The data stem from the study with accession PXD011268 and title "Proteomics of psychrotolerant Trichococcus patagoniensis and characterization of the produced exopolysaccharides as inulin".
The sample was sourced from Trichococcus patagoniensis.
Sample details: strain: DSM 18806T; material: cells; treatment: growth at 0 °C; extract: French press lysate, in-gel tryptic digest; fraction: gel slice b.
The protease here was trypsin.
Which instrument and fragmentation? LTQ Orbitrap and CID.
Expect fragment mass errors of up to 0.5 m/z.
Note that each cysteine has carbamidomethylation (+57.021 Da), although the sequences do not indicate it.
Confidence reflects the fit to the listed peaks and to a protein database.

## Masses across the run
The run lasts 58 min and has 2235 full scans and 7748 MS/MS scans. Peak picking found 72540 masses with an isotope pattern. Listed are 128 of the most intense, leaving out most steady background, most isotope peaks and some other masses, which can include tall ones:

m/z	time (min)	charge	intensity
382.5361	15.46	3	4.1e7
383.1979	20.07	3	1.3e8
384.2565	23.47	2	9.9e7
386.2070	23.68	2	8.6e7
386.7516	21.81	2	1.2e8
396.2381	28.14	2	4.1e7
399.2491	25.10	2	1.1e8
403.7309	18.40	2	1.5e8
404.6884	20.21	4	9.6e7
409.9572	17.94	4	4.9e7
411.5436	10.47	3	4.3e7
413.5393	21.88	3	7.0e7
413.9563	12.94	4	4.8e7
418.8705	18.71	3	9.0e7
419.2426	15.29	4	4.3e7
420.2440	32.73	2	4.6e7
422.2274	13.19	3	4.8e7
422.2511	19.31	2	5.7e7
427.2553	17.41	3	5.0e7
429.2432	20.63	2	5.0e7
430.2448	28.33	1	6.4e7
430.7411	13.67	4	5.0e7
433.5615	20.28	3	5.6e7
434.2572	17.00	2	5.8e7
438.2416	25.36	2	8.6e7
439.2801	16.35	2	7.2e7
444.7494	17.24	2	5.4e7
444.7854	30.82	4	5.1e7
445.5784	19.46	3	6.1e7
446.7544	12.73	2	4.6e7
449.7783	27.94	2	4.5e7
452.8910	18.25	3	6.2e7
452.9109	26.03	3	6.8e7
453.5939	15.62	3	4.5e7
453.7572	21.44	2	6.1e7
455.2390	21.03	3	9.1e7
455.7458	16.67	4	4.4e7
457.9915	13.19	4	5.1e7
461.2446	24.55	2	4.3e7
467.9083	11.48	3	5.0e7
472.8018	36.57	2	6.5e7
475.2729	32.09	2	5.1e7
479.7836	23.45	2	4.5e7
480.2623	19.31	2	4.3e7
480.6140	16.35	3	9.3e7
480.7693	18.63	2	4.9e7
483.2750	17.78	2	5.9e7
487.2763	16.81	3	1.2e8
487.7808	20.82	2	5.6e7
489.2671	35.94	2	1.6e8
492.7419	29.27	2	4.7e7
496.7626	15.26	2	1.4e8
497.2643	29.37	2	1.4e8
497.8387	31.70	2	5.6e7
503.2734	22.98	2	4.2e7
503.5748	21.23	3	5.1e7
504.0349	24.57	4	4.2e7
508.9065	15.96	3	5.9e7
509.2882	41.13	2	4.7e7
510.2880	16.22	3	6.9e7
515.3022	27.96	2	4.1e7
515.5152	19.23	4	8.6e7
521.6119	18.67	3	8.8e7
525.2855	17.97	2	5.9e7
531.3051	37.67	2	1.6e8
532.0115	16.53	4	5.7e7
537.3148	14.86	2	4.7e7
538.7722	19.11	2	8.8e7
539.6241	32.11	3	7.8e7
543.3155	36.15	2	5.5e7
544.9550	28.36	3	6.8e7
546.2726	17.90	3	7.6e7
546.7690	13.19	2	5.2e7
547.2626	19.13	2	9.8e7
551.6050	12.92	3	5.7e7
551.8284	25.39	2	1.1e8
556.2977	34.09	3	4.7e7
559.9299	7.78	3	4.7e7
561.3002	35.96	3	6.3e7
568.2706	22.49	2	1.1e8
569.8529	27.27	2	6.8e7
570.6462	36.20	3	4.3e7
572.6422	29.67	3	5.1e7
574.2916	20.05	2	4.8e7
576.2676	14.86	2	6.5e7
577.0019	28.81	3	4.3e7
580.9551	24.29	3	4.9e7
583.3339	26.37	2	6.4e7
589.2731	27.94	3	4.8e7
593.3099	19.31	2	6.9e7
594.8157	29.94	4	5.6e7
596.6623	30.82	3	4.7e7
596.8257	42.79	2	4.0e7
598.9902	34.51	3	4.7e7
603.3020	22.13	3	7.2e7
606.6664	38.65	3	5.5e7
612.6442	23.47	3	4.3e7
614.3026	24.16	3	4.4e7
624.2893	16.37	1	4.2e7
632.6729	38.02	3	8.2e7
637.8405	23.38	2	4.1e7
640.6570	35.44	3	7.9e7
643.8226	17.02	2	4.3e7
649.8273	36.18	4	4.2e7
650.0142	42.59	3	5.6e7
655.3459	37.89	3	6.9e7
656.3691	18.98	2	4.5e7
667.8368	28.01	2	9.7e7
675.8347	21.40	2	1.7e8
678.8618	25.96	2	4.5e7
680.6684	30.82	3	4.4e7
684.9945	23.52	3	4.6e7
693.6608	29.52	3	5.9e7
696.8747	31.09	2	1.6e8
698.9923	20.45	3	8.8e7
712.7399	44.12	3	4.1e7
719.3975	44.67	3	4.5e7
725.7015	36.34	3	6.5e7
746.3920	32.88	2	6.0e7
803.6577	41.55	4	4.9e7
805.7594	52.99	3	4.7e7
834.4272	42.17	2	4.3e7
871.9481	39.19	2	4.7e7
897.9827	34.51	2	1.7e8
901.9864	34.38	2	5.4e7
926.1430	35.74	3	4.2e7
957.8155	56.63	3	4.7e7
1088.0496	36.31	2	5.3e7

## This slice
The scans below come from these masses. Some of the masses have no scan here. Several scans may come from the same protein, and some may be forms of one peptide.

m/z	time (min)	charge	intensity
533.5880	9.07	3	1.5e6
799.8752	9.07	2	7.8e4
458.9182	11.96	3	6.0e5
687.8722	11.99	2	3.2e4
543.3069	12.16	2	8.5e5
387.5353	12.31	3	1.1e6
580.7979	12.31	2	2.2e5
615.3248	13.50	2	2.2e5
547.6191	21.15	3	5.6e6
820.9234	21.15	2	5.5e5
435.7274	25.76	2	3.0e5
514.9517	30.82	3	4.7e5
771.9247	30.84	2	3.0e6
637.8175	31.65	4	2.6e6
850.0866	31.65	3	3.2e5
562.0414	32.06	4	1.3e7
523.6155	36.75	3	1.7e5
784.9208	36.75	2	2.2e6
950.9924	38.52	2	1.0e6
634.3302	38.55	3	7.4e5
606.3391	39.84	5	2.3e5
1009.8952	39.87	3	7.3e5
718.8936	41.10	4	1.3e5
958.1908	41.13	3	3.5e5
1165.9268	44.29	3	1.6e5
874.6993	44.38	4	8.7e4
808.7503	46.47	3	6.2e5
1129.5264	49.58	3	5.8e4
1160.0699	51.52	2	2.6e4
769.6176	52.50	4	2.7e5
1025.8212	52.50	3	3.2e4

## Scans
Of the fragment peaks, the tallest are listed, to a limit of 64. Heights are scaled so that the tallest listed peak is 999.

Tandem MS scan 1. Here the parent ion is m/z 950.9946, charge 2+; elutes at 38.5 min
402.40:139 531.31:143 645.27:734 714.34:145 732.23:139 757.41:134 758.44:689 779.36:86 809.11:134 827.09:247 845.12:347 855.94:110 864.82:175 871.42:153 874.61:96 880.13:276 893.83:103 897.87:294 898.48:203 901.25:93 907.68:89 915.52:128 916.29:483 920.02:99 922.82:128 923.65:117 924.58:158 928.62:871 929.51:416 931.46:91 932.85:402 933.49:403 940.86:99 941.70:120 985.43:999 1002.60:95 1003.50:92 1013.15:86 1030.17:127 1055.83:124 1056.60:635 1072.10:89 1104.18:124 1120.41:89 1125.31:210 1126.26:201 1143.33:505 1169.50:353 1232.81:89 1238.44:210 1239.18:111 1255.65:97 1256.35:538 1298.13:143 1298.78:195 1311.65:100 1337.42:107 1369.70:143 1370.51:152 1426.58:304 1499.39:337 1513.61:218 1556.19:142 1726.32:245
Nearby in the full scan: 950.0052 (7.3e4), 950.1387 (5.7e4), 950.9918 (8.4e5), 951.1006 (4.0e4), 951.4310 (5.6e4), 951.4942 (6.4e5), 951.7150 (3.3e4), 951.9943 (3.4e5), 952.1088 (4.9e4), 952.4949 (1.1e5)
Best hit: ATSGASGAELANIINEGGLR
Posterior probability: 0.99
Source protein: ATP-dependent zinc metalloprotease FtsH (ftsH, A0A2T5IJV2)
Fragment matches: 531.31 y5; 645.27 y6; 714.34 b9-H2O or y14^2; 732.23 b9; 757.41 y15^2; 758.44 y7; 845.12 b10; 864.82 y18^2; 871.42 y8; 915.52 y19^2; 916.29 b11; 941.70 prec-H2O^2; 985.43 y9; 1030.17 b12; 1056.60 y10; 1125.31 b13-H2O; 1143.33 b13; 1169.50 y11; 1238.44 b14-H2O; 1256.35 b14; 1298.78 y12; 1369.70 y13; 1370.51 b15; 1426.58 y14; 1499.39 b16; 1513.61 y15

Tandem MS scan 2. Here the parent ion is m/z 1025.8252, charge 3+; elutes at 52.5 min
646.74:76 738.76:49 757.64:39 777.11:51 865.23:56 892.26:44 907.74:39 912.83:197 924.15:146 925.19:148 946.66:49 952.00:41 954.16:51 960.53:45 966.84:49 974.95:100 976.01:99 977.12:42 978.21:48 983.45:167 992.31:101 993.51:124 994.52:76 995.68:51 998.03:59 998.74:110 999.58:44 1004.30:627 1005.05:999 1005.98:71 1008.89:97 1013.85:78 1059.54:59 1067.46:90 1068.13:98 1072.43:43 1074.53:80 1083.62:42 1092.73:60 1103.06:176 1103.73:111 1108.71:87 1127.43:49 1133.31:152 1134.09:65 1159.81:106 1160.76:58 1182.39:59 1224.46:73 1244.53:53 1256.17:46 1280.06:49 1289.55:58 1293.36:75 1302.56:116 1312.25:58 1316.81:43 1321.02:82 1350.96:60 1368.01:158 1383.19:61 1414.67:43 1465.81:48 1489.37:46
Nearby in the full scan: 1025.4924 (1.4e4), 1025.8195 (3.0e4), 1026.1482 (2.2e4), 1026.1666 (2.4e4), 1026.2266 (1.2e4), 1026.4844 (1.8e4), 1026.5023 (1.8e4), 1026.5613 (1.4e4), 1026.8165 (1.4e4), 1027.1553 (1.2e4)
Best hit: YGSKEM[Oxidation]VTFSM[Oxidation]DDFLAEVQSEIKNFK
Posterior probability: 0.90
Source protein: Threonine--tRNA ligase (thrS, A0A2T5IQX5)
Fragment matches: 777.11 y13^2; 983.45 b17-H2O^2; 992.31 b17^2; 993.51 y8; 994.52 y8+i; 1008.89 y17^2; 1059.54 b9; 1092.73 y9; 1133.31 y19^2; 1256.17 y21^2; 1321.02 y22^2

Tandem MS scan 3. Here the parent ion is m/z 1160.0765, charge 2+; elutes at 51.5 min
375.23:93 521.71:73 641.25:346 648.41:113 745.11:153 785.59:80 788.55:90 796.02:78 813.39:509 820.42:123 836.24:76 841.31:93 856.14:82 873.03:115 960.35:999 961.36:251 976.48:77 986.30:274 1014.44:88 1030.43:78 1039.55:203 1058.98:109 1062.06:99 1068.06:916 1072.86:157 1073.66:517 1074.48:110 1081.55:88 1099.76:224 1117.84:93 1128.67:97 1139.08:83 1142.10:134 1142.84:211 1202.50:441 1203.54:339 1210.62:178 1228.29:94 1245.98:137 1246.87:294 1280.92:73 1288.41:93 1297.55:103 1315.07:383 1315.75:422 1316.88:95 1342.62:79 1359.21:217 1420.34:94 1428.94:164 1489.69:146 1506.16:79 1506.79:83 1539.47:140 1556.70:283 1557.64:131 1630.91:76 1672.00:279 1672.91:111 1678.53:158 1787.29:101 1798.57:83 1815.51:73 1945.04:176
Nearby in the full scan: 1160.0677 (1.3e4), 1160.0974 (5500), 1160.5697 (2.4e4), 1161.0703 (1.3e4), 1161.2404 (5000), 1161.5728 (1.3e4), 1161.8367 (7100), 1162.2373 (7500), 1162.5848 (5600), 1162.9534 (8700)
Best hit: ALGFGSDDQILEIFGDHESLR
Posterior probability: 0.99
Source protein: DNA-directed RNA polymerase subunit beta (rpoB, A0A2T5IJE2)
Fragment matches: 375.23 y3; 641.25 y5; 648.41 b7; 813.39 y7; 836.24 y14^2; 960.35 y8; 961.36 y8+i; 976.48 a10; 1030.43 y18-H2O^2; 1039.55 y18^2; 1068.06 y19^2; 1073.66 y9; 1074.48 y9+i; 1202.50 y10; 1203.54 y10+i; 1315.75 y11; 1316.88 y11+i; 1342.62 b13-NH3; 1428.94 y12; 1489.69 b14-NH3; 1506.79 b14; 1556.70 y13; 1557.64 y13+i; 1672.00 y14; 1672.91 y14+i; 1945.04 b18

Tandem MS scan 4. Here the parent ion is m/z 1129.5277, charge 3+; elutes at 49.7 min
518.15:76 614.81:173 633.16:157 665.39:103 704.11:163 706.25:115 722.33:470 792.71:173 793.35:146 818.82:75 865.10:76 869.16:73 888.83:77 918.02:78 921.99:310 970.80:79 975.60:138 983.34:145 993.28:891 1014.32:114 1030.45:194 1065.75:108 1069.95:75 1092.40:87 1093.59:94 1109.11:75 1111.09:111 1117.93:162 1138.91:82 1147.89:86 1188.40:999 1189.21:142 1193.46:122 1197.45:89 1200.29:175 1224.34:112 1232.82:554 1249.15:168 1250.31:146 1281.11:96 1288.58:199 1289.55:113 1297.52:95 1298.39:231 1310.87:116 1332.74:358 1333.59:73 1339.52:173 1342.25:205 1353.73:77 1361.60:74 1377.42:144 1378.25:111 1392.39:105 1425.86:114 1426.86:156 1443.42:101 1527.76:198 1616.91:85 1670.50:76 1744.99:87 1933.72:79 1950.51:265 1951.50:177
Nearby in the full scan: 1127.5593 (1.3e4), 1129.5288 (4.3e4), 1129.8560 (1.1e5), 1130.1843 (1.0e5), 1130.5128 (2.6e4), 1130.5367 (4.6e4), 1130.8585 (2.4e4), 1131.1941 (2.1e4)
Best hit: SLGIYVASPVFDGADEDDVWGTVAEAGM[Oxidation]ANDAK
Posterior probability: 0.99
Source protein: DNA-directed RNA polymerase subunit beta (rpoB, A0A2T5IJE2)
Fragment matches: 518.15 y5; 633.16 b6; 704.11 b7 or y7-H2O; 722.33 y7; 793.35 y8; 869.16 b17^2; 921.99 y9; 975.60 b19^2; 993.28 y10; 1069.95 y21^2; 1092.40 y11; 1117.93 y22-H2O^2; 1138.91 b22-H2O^2; 1147.89 b22^2; 1188.40 b23-H2O^2; 1193.46 y12; 1197.45 b23^2; 1200.29 y23^2; 1232.82 b24^2; 1288.58 b25-H2O^2 or b13-H2O; 1297.52 b25^2; 1298.39 y25^2; 1332.74 b26^2; 1342.25 y26^2; 1361.60 b27^2; 1377.42 b14 or y27^2; 1425.86 b28-H2O^2; 1426.86 y28^2; 1527.76 b30^2; 1950.51 b19; 1951.50 b19+i

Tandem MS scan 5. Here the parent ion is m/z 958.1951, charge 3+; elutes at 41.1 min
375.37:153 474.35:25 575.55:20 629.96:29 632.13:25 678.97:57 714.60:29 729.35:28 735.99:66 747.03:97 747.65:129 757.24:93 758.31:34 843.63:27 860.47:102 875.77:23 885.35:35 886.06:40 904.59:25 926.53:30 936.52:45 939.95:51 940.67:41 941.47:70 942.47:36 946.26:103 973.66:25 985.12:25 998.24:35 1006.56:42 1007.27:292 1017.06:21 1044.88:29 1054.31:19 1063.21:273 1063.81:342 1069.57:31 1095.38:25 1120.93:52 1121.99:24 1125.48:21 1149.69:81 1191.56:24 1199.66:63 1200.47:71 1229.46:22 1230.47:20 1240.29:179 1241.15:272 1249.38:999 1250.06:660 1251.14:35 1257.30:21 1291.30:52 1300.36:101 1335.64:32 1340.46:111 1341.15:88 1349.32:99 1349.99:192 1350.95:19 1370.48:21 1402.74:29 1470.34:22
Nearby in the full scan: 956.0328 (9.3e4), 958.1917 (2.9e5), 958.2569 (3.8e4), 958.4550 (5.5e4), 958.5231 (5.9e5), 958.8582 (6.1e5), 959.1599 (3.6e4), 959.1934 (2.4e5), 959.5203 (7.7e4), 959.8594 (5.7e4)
Best hit: ASQTQKIPYQLVIGDQELLN[Deamidated]GTVTVR
Posterior probability: 0.98
Source protein: Threonine--tRNA ligase (thrS, A0A2T5IQX5)
Fragment matches: 375.37 y3; 474.35 y4; 629.96 b11^2; 735.99 b13^2; 747.65 y7; 757.24 b7; 860.47 y8; 886.06 b16^2; 973.66 y9; 1007.27 b18^2; 1063.81 b19^2; 1149.69 b21^2; 1241.15 b23-NH3^2 or b23-H2O^2; 1249.38 b23^2; 1300.36 b24^2; 1341.15 b25-NH3^2 or b25-H2O^2; 1349.99 b25^2; 1402.74 y13

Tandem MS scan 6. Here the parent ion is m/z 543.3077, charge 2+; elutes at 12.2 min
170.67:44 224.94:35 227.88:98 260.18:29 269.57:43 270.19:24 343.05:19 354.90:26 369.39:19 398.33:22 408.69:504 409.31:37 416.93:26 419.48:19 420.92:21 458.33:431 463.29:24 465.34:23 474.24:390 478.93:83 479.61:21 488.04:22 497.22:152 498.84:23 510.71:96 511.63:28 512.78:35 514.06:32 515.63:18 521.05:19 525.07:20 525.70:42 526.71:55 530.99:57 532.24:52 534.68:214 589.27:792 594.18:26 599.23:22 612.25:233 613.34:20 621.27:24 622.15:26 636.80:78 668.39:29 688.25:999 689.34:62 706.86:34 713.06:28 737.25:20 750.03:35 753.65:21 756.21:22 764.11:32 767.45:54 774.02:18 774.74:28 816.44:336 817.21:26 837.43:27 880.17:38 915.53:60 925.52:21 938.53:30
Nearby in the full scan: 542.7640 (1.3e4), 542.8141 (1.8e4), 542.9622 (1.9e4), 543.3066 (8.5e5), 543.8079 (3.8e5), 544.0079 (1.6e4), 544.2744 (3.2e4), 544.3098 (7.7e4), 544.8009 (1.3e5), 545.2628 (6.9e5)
Best hit: GLVKVDNQGR
Posterior probability: 0.99
Source protein: Dihydrolipoyl dehydrogenase (C8U37_101220, A0A2T5IRC5)
Fragment matches: 270.19 b3; 398.33 b4; 408.69 y7^2; 458.33 y8^2; 474.24 y4; 497.22 b5; 589.27 y5; 612.25 b6; 613.34 b6+i; 688.25 y6; 689.34 y6+i; 816.44 y7; 837.43 b8-NH3; 915.53 y8

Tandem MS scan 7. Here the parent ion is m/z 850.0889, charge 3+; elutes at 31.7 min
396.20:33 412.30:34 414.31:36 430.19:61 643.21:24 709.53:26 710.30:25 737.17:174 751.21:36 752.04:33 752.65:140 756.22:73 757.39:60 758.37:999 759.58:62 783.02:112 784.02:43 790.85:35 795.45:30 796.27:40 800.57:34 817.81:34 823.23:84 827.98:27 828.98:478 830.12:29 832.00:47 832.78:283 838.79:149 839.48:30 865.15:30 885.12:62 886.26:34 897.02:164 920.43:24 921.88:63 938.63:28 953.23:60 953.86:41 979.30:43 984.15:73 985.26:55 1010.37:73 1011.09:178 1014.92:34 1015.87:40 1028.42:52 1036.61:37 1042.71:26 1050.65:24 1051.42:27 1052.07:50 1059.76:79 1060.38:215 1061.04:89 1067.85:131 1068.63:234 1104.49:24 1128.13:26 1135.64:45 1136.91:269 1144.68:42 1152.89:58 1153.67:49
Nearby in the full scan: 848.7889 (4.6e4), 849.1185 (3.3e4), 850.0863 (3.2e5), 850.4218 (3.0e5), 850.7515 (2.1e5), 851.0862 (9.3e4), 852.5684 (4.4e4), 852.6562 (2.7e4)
Best hit: YIHDNLEVPIERVDYM[Oxidation]DVSPK
Posterior probability: 0.90
Source protein: DNA-directed RNA polymerase subunit beta (rpoB, A0A2T5IJE2)
Fragment matches: 430.19 y4; 643.21 b5; 756.22 b6; 758.37 y19^3; 783.02 y13^2; 823.23 y14-H2O^2; 832.78 y14^2; 838.79 b14-NH3^2 or b14-H2O^2; 885.12 b7; 886.26 b7+i; 897.02 y15^2; 1010.37 y17^2; 1060.38 b17^2; 1067.85 y18^2; 1136.91 y19^2; 1152.89 b19^2

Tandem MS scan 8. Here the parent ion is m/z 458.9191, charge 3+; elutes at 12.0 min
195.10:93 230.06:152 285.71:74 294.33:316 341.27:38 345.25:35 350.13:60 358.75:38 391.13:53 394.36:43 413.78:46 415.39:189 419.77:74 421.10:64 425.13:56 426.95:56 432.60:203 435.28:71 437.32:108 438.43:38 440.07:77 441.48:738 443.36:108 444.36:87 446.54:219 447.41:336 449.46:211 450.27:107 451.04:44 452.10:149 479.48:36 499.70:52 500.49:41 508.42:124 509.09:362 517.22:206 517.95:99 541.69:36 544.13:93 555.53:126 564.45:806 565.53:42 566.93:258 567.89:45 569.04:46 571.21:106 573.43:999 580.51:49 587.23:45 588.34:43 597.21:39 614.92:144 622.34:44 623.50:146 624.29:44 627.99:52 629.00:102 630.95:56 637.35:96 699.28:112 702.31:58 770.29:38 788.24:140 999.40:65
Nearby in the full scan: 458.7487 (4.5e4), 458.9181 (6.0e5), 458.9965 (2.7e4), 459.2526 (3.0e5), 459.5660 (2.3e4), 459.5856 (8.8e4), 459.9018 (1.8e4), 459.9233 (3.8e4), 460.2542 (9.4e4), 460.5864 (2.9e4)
Best hit: TQEWKDNKVVK
Posterior probability: 0.99
Source protein: Dihydrolipoyl dehydrogenase (C8U37_101220, A0A2T5IRC5)
Fragment matches: 230.06 b2; 294.33 y5^2; 345.25 y3; 452.10 b7^2; 509.09 y8^2; 517.22 a4; 564.45 y9-H2O^2; 573.43 y9^2; 614.92 b10^2; 637.35 y10^2; 702.31 y6; 788.24 b6

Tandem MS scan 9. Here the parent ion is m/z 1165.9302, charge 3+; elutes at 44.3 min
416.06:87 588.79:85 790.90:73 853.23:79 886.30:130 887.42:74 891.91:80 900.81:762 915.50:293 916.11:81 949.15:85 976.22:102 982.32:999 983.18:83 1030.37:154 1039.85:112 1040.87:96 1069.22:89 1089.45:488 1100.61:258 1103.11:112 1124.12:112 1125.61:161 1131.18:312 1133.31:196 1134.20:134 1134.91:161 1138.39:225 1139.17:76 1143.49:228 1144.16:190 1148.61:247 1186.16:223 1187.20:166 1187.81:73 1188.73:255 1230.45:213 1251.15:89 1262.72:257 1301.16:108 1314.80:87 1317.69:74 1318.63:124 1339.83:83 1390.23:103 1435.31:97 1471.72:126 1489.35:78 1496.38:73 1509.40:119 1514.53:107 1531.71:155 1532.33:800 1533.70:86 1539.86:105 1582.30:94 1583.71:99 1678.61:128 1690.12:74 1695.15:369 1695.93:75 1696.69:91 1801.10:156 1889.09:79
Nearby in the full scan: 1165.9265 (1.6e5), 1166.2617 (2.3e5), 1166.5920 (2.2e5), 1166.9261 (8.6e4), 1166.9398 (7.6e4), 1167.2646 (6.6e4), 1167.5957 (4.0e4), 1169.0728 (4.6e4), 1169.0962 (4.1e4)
Best hit: LTSYLDNGLNQVTLYPSDDGVVTDPVVM[Oxidation]QVVK
Posterior probability: 0.90
Source protein: DNA-directed RNA polymerase subunit beta (rpoB, A0A2T5IJE2)
Fragment matches: 891.91 y17-H2O^2; 900.81 y17^2; 915.50 y8; 982.32 y18^2; 1030.37 y9; 1089.45 y20^2; 1131.18 y10; 1133.31 b21^2; 1230.45 y11; 1251.15 y23-H2O^2; 1318.63 b12; 1339.83 b25^2; 1514.53 b14-H2O; 1532.33 b14; 1678.61 b15-NH3

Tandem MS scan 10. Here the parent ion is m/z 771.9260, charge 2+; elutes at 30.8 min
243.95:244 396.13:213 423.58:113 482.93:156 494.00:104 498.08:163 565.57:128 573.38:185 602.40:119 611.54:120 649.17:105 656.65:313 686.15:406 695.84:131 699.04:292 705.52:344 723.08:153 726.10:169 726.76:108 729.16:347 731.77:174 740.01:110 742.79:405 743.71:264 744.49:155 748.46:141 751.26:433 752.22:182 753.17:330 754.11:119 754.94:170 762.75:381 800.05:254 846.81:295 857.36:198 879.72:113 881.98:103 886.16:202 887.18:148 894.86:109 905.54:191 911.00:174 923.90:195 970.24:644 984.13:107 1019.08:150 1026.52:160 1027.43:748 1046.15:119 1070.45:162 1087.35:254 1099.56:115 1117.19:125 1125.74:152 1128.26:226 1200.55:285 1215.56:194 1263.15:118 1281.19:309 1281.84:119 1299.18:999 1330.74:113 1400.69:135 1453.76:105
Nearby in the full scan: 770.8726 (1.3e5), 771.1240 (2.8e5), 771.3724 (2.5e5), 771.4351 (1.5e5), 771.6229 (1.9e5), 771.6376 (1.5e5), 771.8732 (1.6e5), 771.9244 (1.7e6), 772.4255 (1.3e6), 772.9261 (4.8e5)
Best hit: VIDSTGGLNLTEVPK
Posterior probability: 0.99
Source protein: Dihydrolipoyl dehydrogenase (C8U37_101220, A0A2T5IRC5)
Fragment matches: 243.95 y2; 498.08 b5-H2O; 686.15 y6; 762.75 prec-H2O^2; 800.05 y7; 857.36 b9; 970.24 y9; 1027.43 y10; 1128.26 y11; 1200.55 b12; 1215.56 y12; 1299.18 b13

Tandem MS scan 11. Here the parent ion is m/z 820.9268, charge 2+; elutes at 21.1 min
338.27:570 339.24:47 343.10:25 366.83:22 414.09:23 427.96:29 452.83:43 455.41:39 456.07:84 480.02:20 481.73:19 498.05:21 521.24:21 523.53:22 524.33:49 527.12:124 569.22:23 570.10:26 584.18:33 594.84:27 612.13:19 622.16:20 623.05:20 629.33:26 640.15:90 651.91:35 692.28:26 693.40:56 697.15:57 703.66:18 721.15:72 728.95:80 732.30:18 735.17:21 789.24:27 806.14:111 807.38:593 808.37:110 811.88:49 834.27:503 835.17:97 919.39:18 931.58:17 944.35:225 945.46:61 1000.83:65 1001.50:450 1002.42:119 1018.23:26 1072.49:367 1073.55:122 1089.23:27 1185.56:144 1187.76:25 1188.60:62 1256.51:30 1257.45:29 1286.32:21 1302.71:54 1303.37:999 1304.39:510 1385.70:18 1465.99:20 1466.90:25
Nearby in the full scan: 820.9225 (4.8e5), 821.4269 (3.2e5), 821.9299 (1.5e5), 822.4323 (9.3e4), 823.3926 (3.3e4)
Best hit: IAAEAIAGHPSAVDYR
Posterior probability: 0.99
Source protein: Dihydrolipoyl dehydrogenase (C8U37_101220, A0A2T5IRC5)
Fragment matches: 338.27 y2; 456.07 b5; 569.22 b6; 640.15 b7; 692.28 y6-H2O; 697.15 b8; 728.95 y14^2; 789.24 y7-H2O; 807.38 y7; 808.37 y7+i; 811.88 prec-H2O^2; 834.27 b9; 835.17 b9+i; 931.58 b10; 944.35 y8; 945.46 y8+i; 1001.50 y9; 1002.42 y9+i; 1072.49 y10; 1073.55 y10+i; 1185.56 y11; 1188.60 b13; 1256.51 y12; 1257.45 y12+i; 1303.37 b14; 1304.39 b14+i

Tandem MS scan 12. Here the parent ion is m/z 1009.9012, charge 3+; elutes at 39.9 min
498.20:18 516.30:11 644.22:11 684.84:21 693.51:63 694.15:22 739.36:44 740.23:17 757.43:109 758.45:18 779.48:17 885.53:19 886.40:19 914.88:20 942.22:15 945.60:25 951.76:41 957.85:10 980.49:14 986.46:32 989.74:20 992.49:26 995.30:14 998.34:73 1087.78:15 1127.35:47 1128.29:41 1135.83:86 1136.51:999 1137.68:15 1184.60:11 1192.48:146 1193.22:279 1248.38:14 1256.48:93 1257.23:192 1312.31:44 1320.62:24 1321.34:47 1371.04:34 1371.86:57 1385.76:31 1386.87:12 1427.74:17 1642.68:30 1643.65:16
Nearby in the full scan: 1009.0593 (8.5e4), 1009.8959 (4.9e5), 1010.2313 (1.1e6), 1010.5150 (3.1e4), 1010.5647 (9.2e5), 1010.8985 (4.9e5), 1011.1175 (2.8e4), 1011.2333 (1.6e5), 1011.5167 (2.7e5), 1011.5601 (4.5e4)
Best hit: ASQTQKIPYQLVIGDQELLNGTVTVRR
Posterior probability: 0.99
Source protein: Threonine--tRNA ligase (thrS, A0A2T5IQX5)
Fragment matches: 693.51 y12^2; 739.36 b7-H2O; 740.23 b7-H2O+i; 757.43 b7; 758.45 b7+i; 1136.51 y20^2; 1192.48 y21^2; 1256.48 y22^2; 1320.62 y23^2; 1371.04 y24^2; 1385.76 y12; 1386.87 y12+i; 1642.68 b15; 1643.65 b15+i

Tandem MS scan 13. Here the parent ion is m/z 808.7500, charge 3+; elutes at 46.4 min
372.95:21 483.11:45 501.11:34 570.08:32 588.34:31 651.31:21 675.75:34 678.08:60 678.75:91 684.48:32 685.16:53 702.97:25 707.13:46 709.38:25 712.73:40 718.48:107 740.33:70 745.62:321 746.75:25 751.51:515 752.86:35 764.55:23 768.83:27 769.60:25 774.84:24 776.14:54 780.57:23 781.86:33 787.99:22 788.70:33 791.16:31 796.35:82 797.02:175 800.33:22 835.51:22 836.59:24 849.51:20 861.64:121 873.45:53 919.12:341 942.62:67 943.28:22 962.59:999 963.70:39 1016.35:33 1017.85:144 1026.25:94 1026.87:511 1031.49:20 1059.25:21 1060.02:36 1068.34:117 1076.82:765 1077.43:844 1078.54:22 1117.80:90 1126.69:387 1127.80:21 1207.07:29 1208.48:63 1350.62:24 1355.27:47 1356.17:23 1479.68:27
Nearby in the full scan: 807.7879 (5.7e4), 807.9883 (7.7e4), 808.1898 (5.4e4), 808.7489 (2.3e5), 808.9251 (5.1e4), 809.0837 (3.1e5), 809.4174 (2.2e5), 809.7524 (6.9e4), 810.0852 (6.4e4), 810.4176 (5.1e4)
Best hit: TAVTQSDLEESVETVIAGYQRK
Posterior probability: 0.90
Source protein: ATP-dependent zinc metalloprotease FtsH (ftsH, A0A2T5IJV2)
Fragment matches: 588.34 b6; 651.31 y5; 678.75 y18-H2O^3; 718.48 y19^3; 740.33 y13^2; 745.62 b14^2 or y20-H2O^3; 751.51 y20^3; 796.35 y14-H2O^2 or y14-NH3^2; 835.51 y7; 861.64 y15^2; 919.12 y16^2; 962.59 y17^2; 1017.85 y18-H2O^2 or y18-NH3^2; 1026.87 y18^2; 1068.34 y19-H2O^2 or y19-NH3^2; 1077.43 y19^2; 1117.80 y20-H2O^2; 1126.69 y20^2; 1350.62 y12; 1479.68 y13

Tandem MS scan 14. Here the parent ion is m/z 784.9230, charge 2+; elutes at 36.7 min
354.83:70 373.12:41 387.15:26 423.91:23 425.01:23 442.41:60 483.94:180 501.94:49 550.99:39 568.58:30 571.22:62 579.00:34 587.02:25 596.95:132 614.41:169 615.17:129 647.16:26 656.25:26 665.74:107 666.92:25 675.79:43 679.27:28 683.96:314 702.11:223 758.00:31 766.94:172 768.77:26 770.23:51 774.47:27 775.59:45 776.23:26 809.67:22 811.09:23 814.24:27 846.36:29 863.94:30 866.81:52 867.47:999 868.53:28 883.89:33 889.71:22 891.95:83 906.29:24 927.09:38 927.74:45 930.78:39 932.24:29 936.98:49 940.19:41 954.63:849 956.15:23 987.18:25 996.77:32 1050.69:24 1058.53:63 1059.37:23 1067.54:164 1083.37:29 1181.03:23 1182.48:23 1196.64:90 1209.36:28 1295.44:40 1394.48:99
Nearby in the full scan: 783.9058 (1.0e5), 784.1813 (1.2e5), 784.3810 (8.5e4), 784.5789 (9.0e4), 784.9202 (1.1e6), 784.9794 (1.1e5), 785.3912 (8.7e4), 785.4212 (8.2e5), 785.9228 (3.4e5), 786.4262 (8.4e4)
Best hit: EAGDELSPGVNLLVR
Posterior probability: 0.99
Source protein: DNA-directed RNA polymerase subunit beta (rpoB, A0A2T5IJE2)
Fragment matches: 373.12 b4; 387.15 y3; 483.94 b5-H2O; 501.94 b5; 596.95 b6-H2O; 614.41 y5; 702.11 b7; 867.47 y8; 868.53 y8+i; 954.63 y9; 1067.54 y10; 1182.48 b12; 1196.64 y11; 1295.44 b13; 1394.48 b14

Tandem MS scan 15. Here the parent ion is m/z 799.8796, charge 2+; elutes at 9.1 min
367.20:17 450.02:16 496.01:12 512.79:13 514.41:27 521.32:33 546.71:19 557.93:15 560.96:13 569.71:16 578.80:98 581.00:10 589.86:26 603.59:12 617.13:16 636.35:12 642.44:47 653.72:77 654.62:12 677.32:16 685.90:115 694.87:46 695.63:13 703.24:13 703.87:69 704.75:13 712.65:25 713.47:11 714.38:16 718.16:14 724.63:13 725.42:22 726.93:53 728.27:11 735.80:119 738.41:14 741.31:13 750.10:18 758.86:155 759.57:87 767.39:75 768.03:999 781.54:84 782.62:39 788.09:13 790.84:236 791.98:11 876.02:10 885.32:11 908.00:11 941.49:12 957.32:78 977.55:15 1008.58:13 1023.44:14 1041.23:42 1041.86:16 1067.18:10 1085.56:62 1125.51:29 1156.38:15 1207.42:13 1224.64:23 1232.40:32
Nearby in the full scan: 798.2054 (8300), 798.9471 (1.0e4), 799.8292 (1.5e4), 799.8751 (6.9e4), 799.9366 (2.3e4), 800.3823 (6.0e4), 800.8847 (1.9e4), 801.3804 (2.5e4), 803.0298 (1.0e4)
Best hit: VEVDDRNEKM[Oxidation]GYK
Posterior probability: 0.99
Source protein: Threonine--tRNA ligase (thrS, A0A2T5IQX5)
Fragment matches: 514.41 y4; 521.32 y8^2; 578.80 y9^2; 642.44 y5; 685.90 y11^2; 726.93 b12^2; 790.84 prec-H2O^2; 957.32 b8; 1085.56 b9; 1232.40 b10

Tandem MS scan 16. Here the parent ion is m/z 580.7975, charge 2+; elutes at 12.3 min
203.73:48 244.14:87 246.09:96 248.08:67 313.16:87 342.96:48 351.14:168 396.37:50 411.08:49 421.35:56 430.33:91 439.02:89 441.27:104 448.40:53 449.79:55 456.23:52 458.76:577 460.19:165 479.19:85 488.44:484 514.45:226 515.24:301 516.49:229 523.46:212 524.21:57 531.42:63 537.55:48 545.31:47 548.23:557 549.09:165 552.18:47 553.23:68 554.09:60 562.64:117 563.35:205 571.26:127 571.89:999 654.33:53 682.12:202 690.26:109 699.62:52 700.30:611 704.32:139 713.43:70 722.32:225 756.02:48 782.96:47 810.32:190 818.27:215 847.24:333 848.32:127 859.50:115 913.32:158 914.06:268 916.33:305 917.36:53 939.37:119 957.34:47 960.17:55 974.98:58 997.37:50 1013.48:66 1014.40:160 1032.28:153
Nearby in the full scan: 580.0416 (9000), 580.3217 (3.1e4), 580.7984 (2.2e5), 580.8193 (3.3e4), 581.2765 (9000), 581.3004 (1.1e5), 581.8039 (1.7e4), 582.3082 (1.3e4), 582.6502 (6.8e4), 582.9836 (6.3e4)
Best hit: MLGHNEKFGK
Posterior probability: 0.99
Source protein: DNA-directed RNA polymerase subunit beta (rpoB, A0A2T5IJE2)
Fragment matches: 351.14 y3; 411.08 a4; 430.33 y7^2; 439.02 b4; 458.76 y8^2; 479.19 y4; 515.24 y9^2; 553.23 b5; 571.89 prec-H2O^2; 654.33 a6; 682.12 b6; 704.32 y6-H2O; 722.32 y6; 810.32 b7; 859.50 y7; 916.33 y8; 917.36 y8+i; 939.37 b8-H2O; 957.34 b8; 997.37 b9-NH3; 1014.40 b9

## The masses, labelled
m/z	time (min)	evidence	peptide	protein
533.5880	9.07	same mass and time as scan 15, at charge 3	VEVDDRNEKM[Oxidation]GYK	thrS
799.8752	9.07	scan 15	VEVDDRNEKM[Oxidation]GYK	thrS
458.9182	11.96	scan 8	TQEWKDNKVVK	Dihydrolipoyl dehydrogenase (A0A2T5IRC5)
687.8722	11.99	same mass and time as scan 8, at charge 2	TQEWKDNKVVK	Dihydrolipoyl dehydrogenase (A0A2T5IRC5)
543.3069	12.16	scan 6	GLVKVDNQGR	Dihydrolipoyl dehydrogenase (A0A2T5IRC5)
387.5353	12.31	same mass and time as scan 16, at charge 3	MLGHNEKFGK	rpoB
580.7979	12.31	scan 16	MLGHNEKFGK	rpoB
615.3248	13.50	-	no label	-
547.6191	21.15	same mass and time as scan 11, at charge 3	IAAEAIAGHPSAVDYR	Dihydrolipoyl dehydrogenase (A0A2T5IRC5)
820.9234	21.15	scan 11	IAAEAIAGHPSAVDYR	Dihydrolipoyl dehydrogenase (A0A2T5IRC5)
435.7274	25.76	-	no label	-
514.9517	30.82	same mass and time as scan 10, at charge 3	VIDSTGGLNLTEVPK	Dihydrolipoyl dehydrogenase (A0A2T5IRC5)
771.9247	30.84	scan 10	VIDSTGGLNLTEVPK	Dihydrolipoyl dehydrogenase (A0A2T5IRC5)
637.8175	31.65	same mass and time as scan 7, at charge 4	YIHDNLEVPIERVDYM[Oxidation]DVSPK	rpoB
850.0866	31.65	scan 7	YIHDNLEVPIERVDYM[Oxidation]DVSPK	rpoB
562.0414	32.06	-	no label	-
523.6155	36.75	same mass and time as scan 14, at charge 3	EAGDELSPGVNLLVR	rpoB
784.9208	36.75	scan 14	EAGDELSPGVNLLVR	rpoB
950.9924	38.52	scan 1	ATSGASGAELANIINEGGLR	ftsH
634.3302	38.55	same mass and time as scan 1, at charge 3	ATSGASGAELANIINEGGLR	ftsH
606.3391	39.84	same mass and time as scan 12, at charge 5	ASQTQKIPYQLVIGDQELLNGTVTVRR	thrS
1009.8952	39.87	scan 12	ASQTQKIPYQLVIGDQELLNGTVTVRR	thrS
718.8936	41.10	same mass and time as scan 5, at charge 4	ASQTQKIPYQLVIGDQELLN[Deamidated]GTVTVR	thrS
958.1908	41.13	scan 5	ASQTQKIPYQLVIGDQELLN[Deamidated]GTVTVR	thrS
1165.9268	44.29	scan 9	LTSYLDNGLNQVTLYPSDDGVVTDPVVM[Oxidation]QVVK	rpoB
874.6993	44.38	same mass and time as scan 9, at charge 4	LTSYLDNGLNQVTLYPSDDGVVTDPVVM[Oxidation]QVVK	rpoB
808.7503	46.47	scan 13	TAVTQSDLEESVETVIAGYQRK	ftsH
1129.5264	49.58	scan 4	SLGIYVASPVFDGADEDDVWGTVAEAGM[Oxidation]ANDAK	rpoB
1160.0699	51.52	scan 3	ALGFGSDDQILEIFGDHESLR	rpoB
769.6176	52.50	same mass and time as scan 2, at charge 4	YGSKEM[Oxidation]VTFSM[Oxidation]DDFLAEVQSEIKNFK	thrS
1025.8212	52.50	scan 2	YGSKEM[Oxidation]VTFSM[Oxidation]DDFLAEVQSEIKNFK	thrS

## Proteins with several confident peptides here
- Scans 1 and 13: 2 peptides of ATP-dependent zinc metalloprotease FtsH (ftsH, A0A2T5IJV2). These scans cover residues 386-405 and 412-433 of its 625 residues.
- Scans 2, 5, 12 and 15: 4 peptides of Threonine--tRNA ligase (thrS, A0A2T5IQX5). These scans cover residues 577-589 and 592-644 of its 644 residues.
- Scans 3, 4, 7, 9, 14 and 16: 6 peptides of DNA-directed RNA polymerase subunit beta (rpoB, A0A2T5IJE2). These scans cover residues 1-10, 198-218, 323-354, 600-620, 892-906 and 978-1010 of its 1175 residues.
- Scans 6, 8, 10 and 11: 4 peptides of Dihydrolipoyl dehydrogenase (C8U37_101220, A0A2T5IRC5). These scans cover residues 88-98, 164-178, 295-304 and 332-347 of its 468 residues.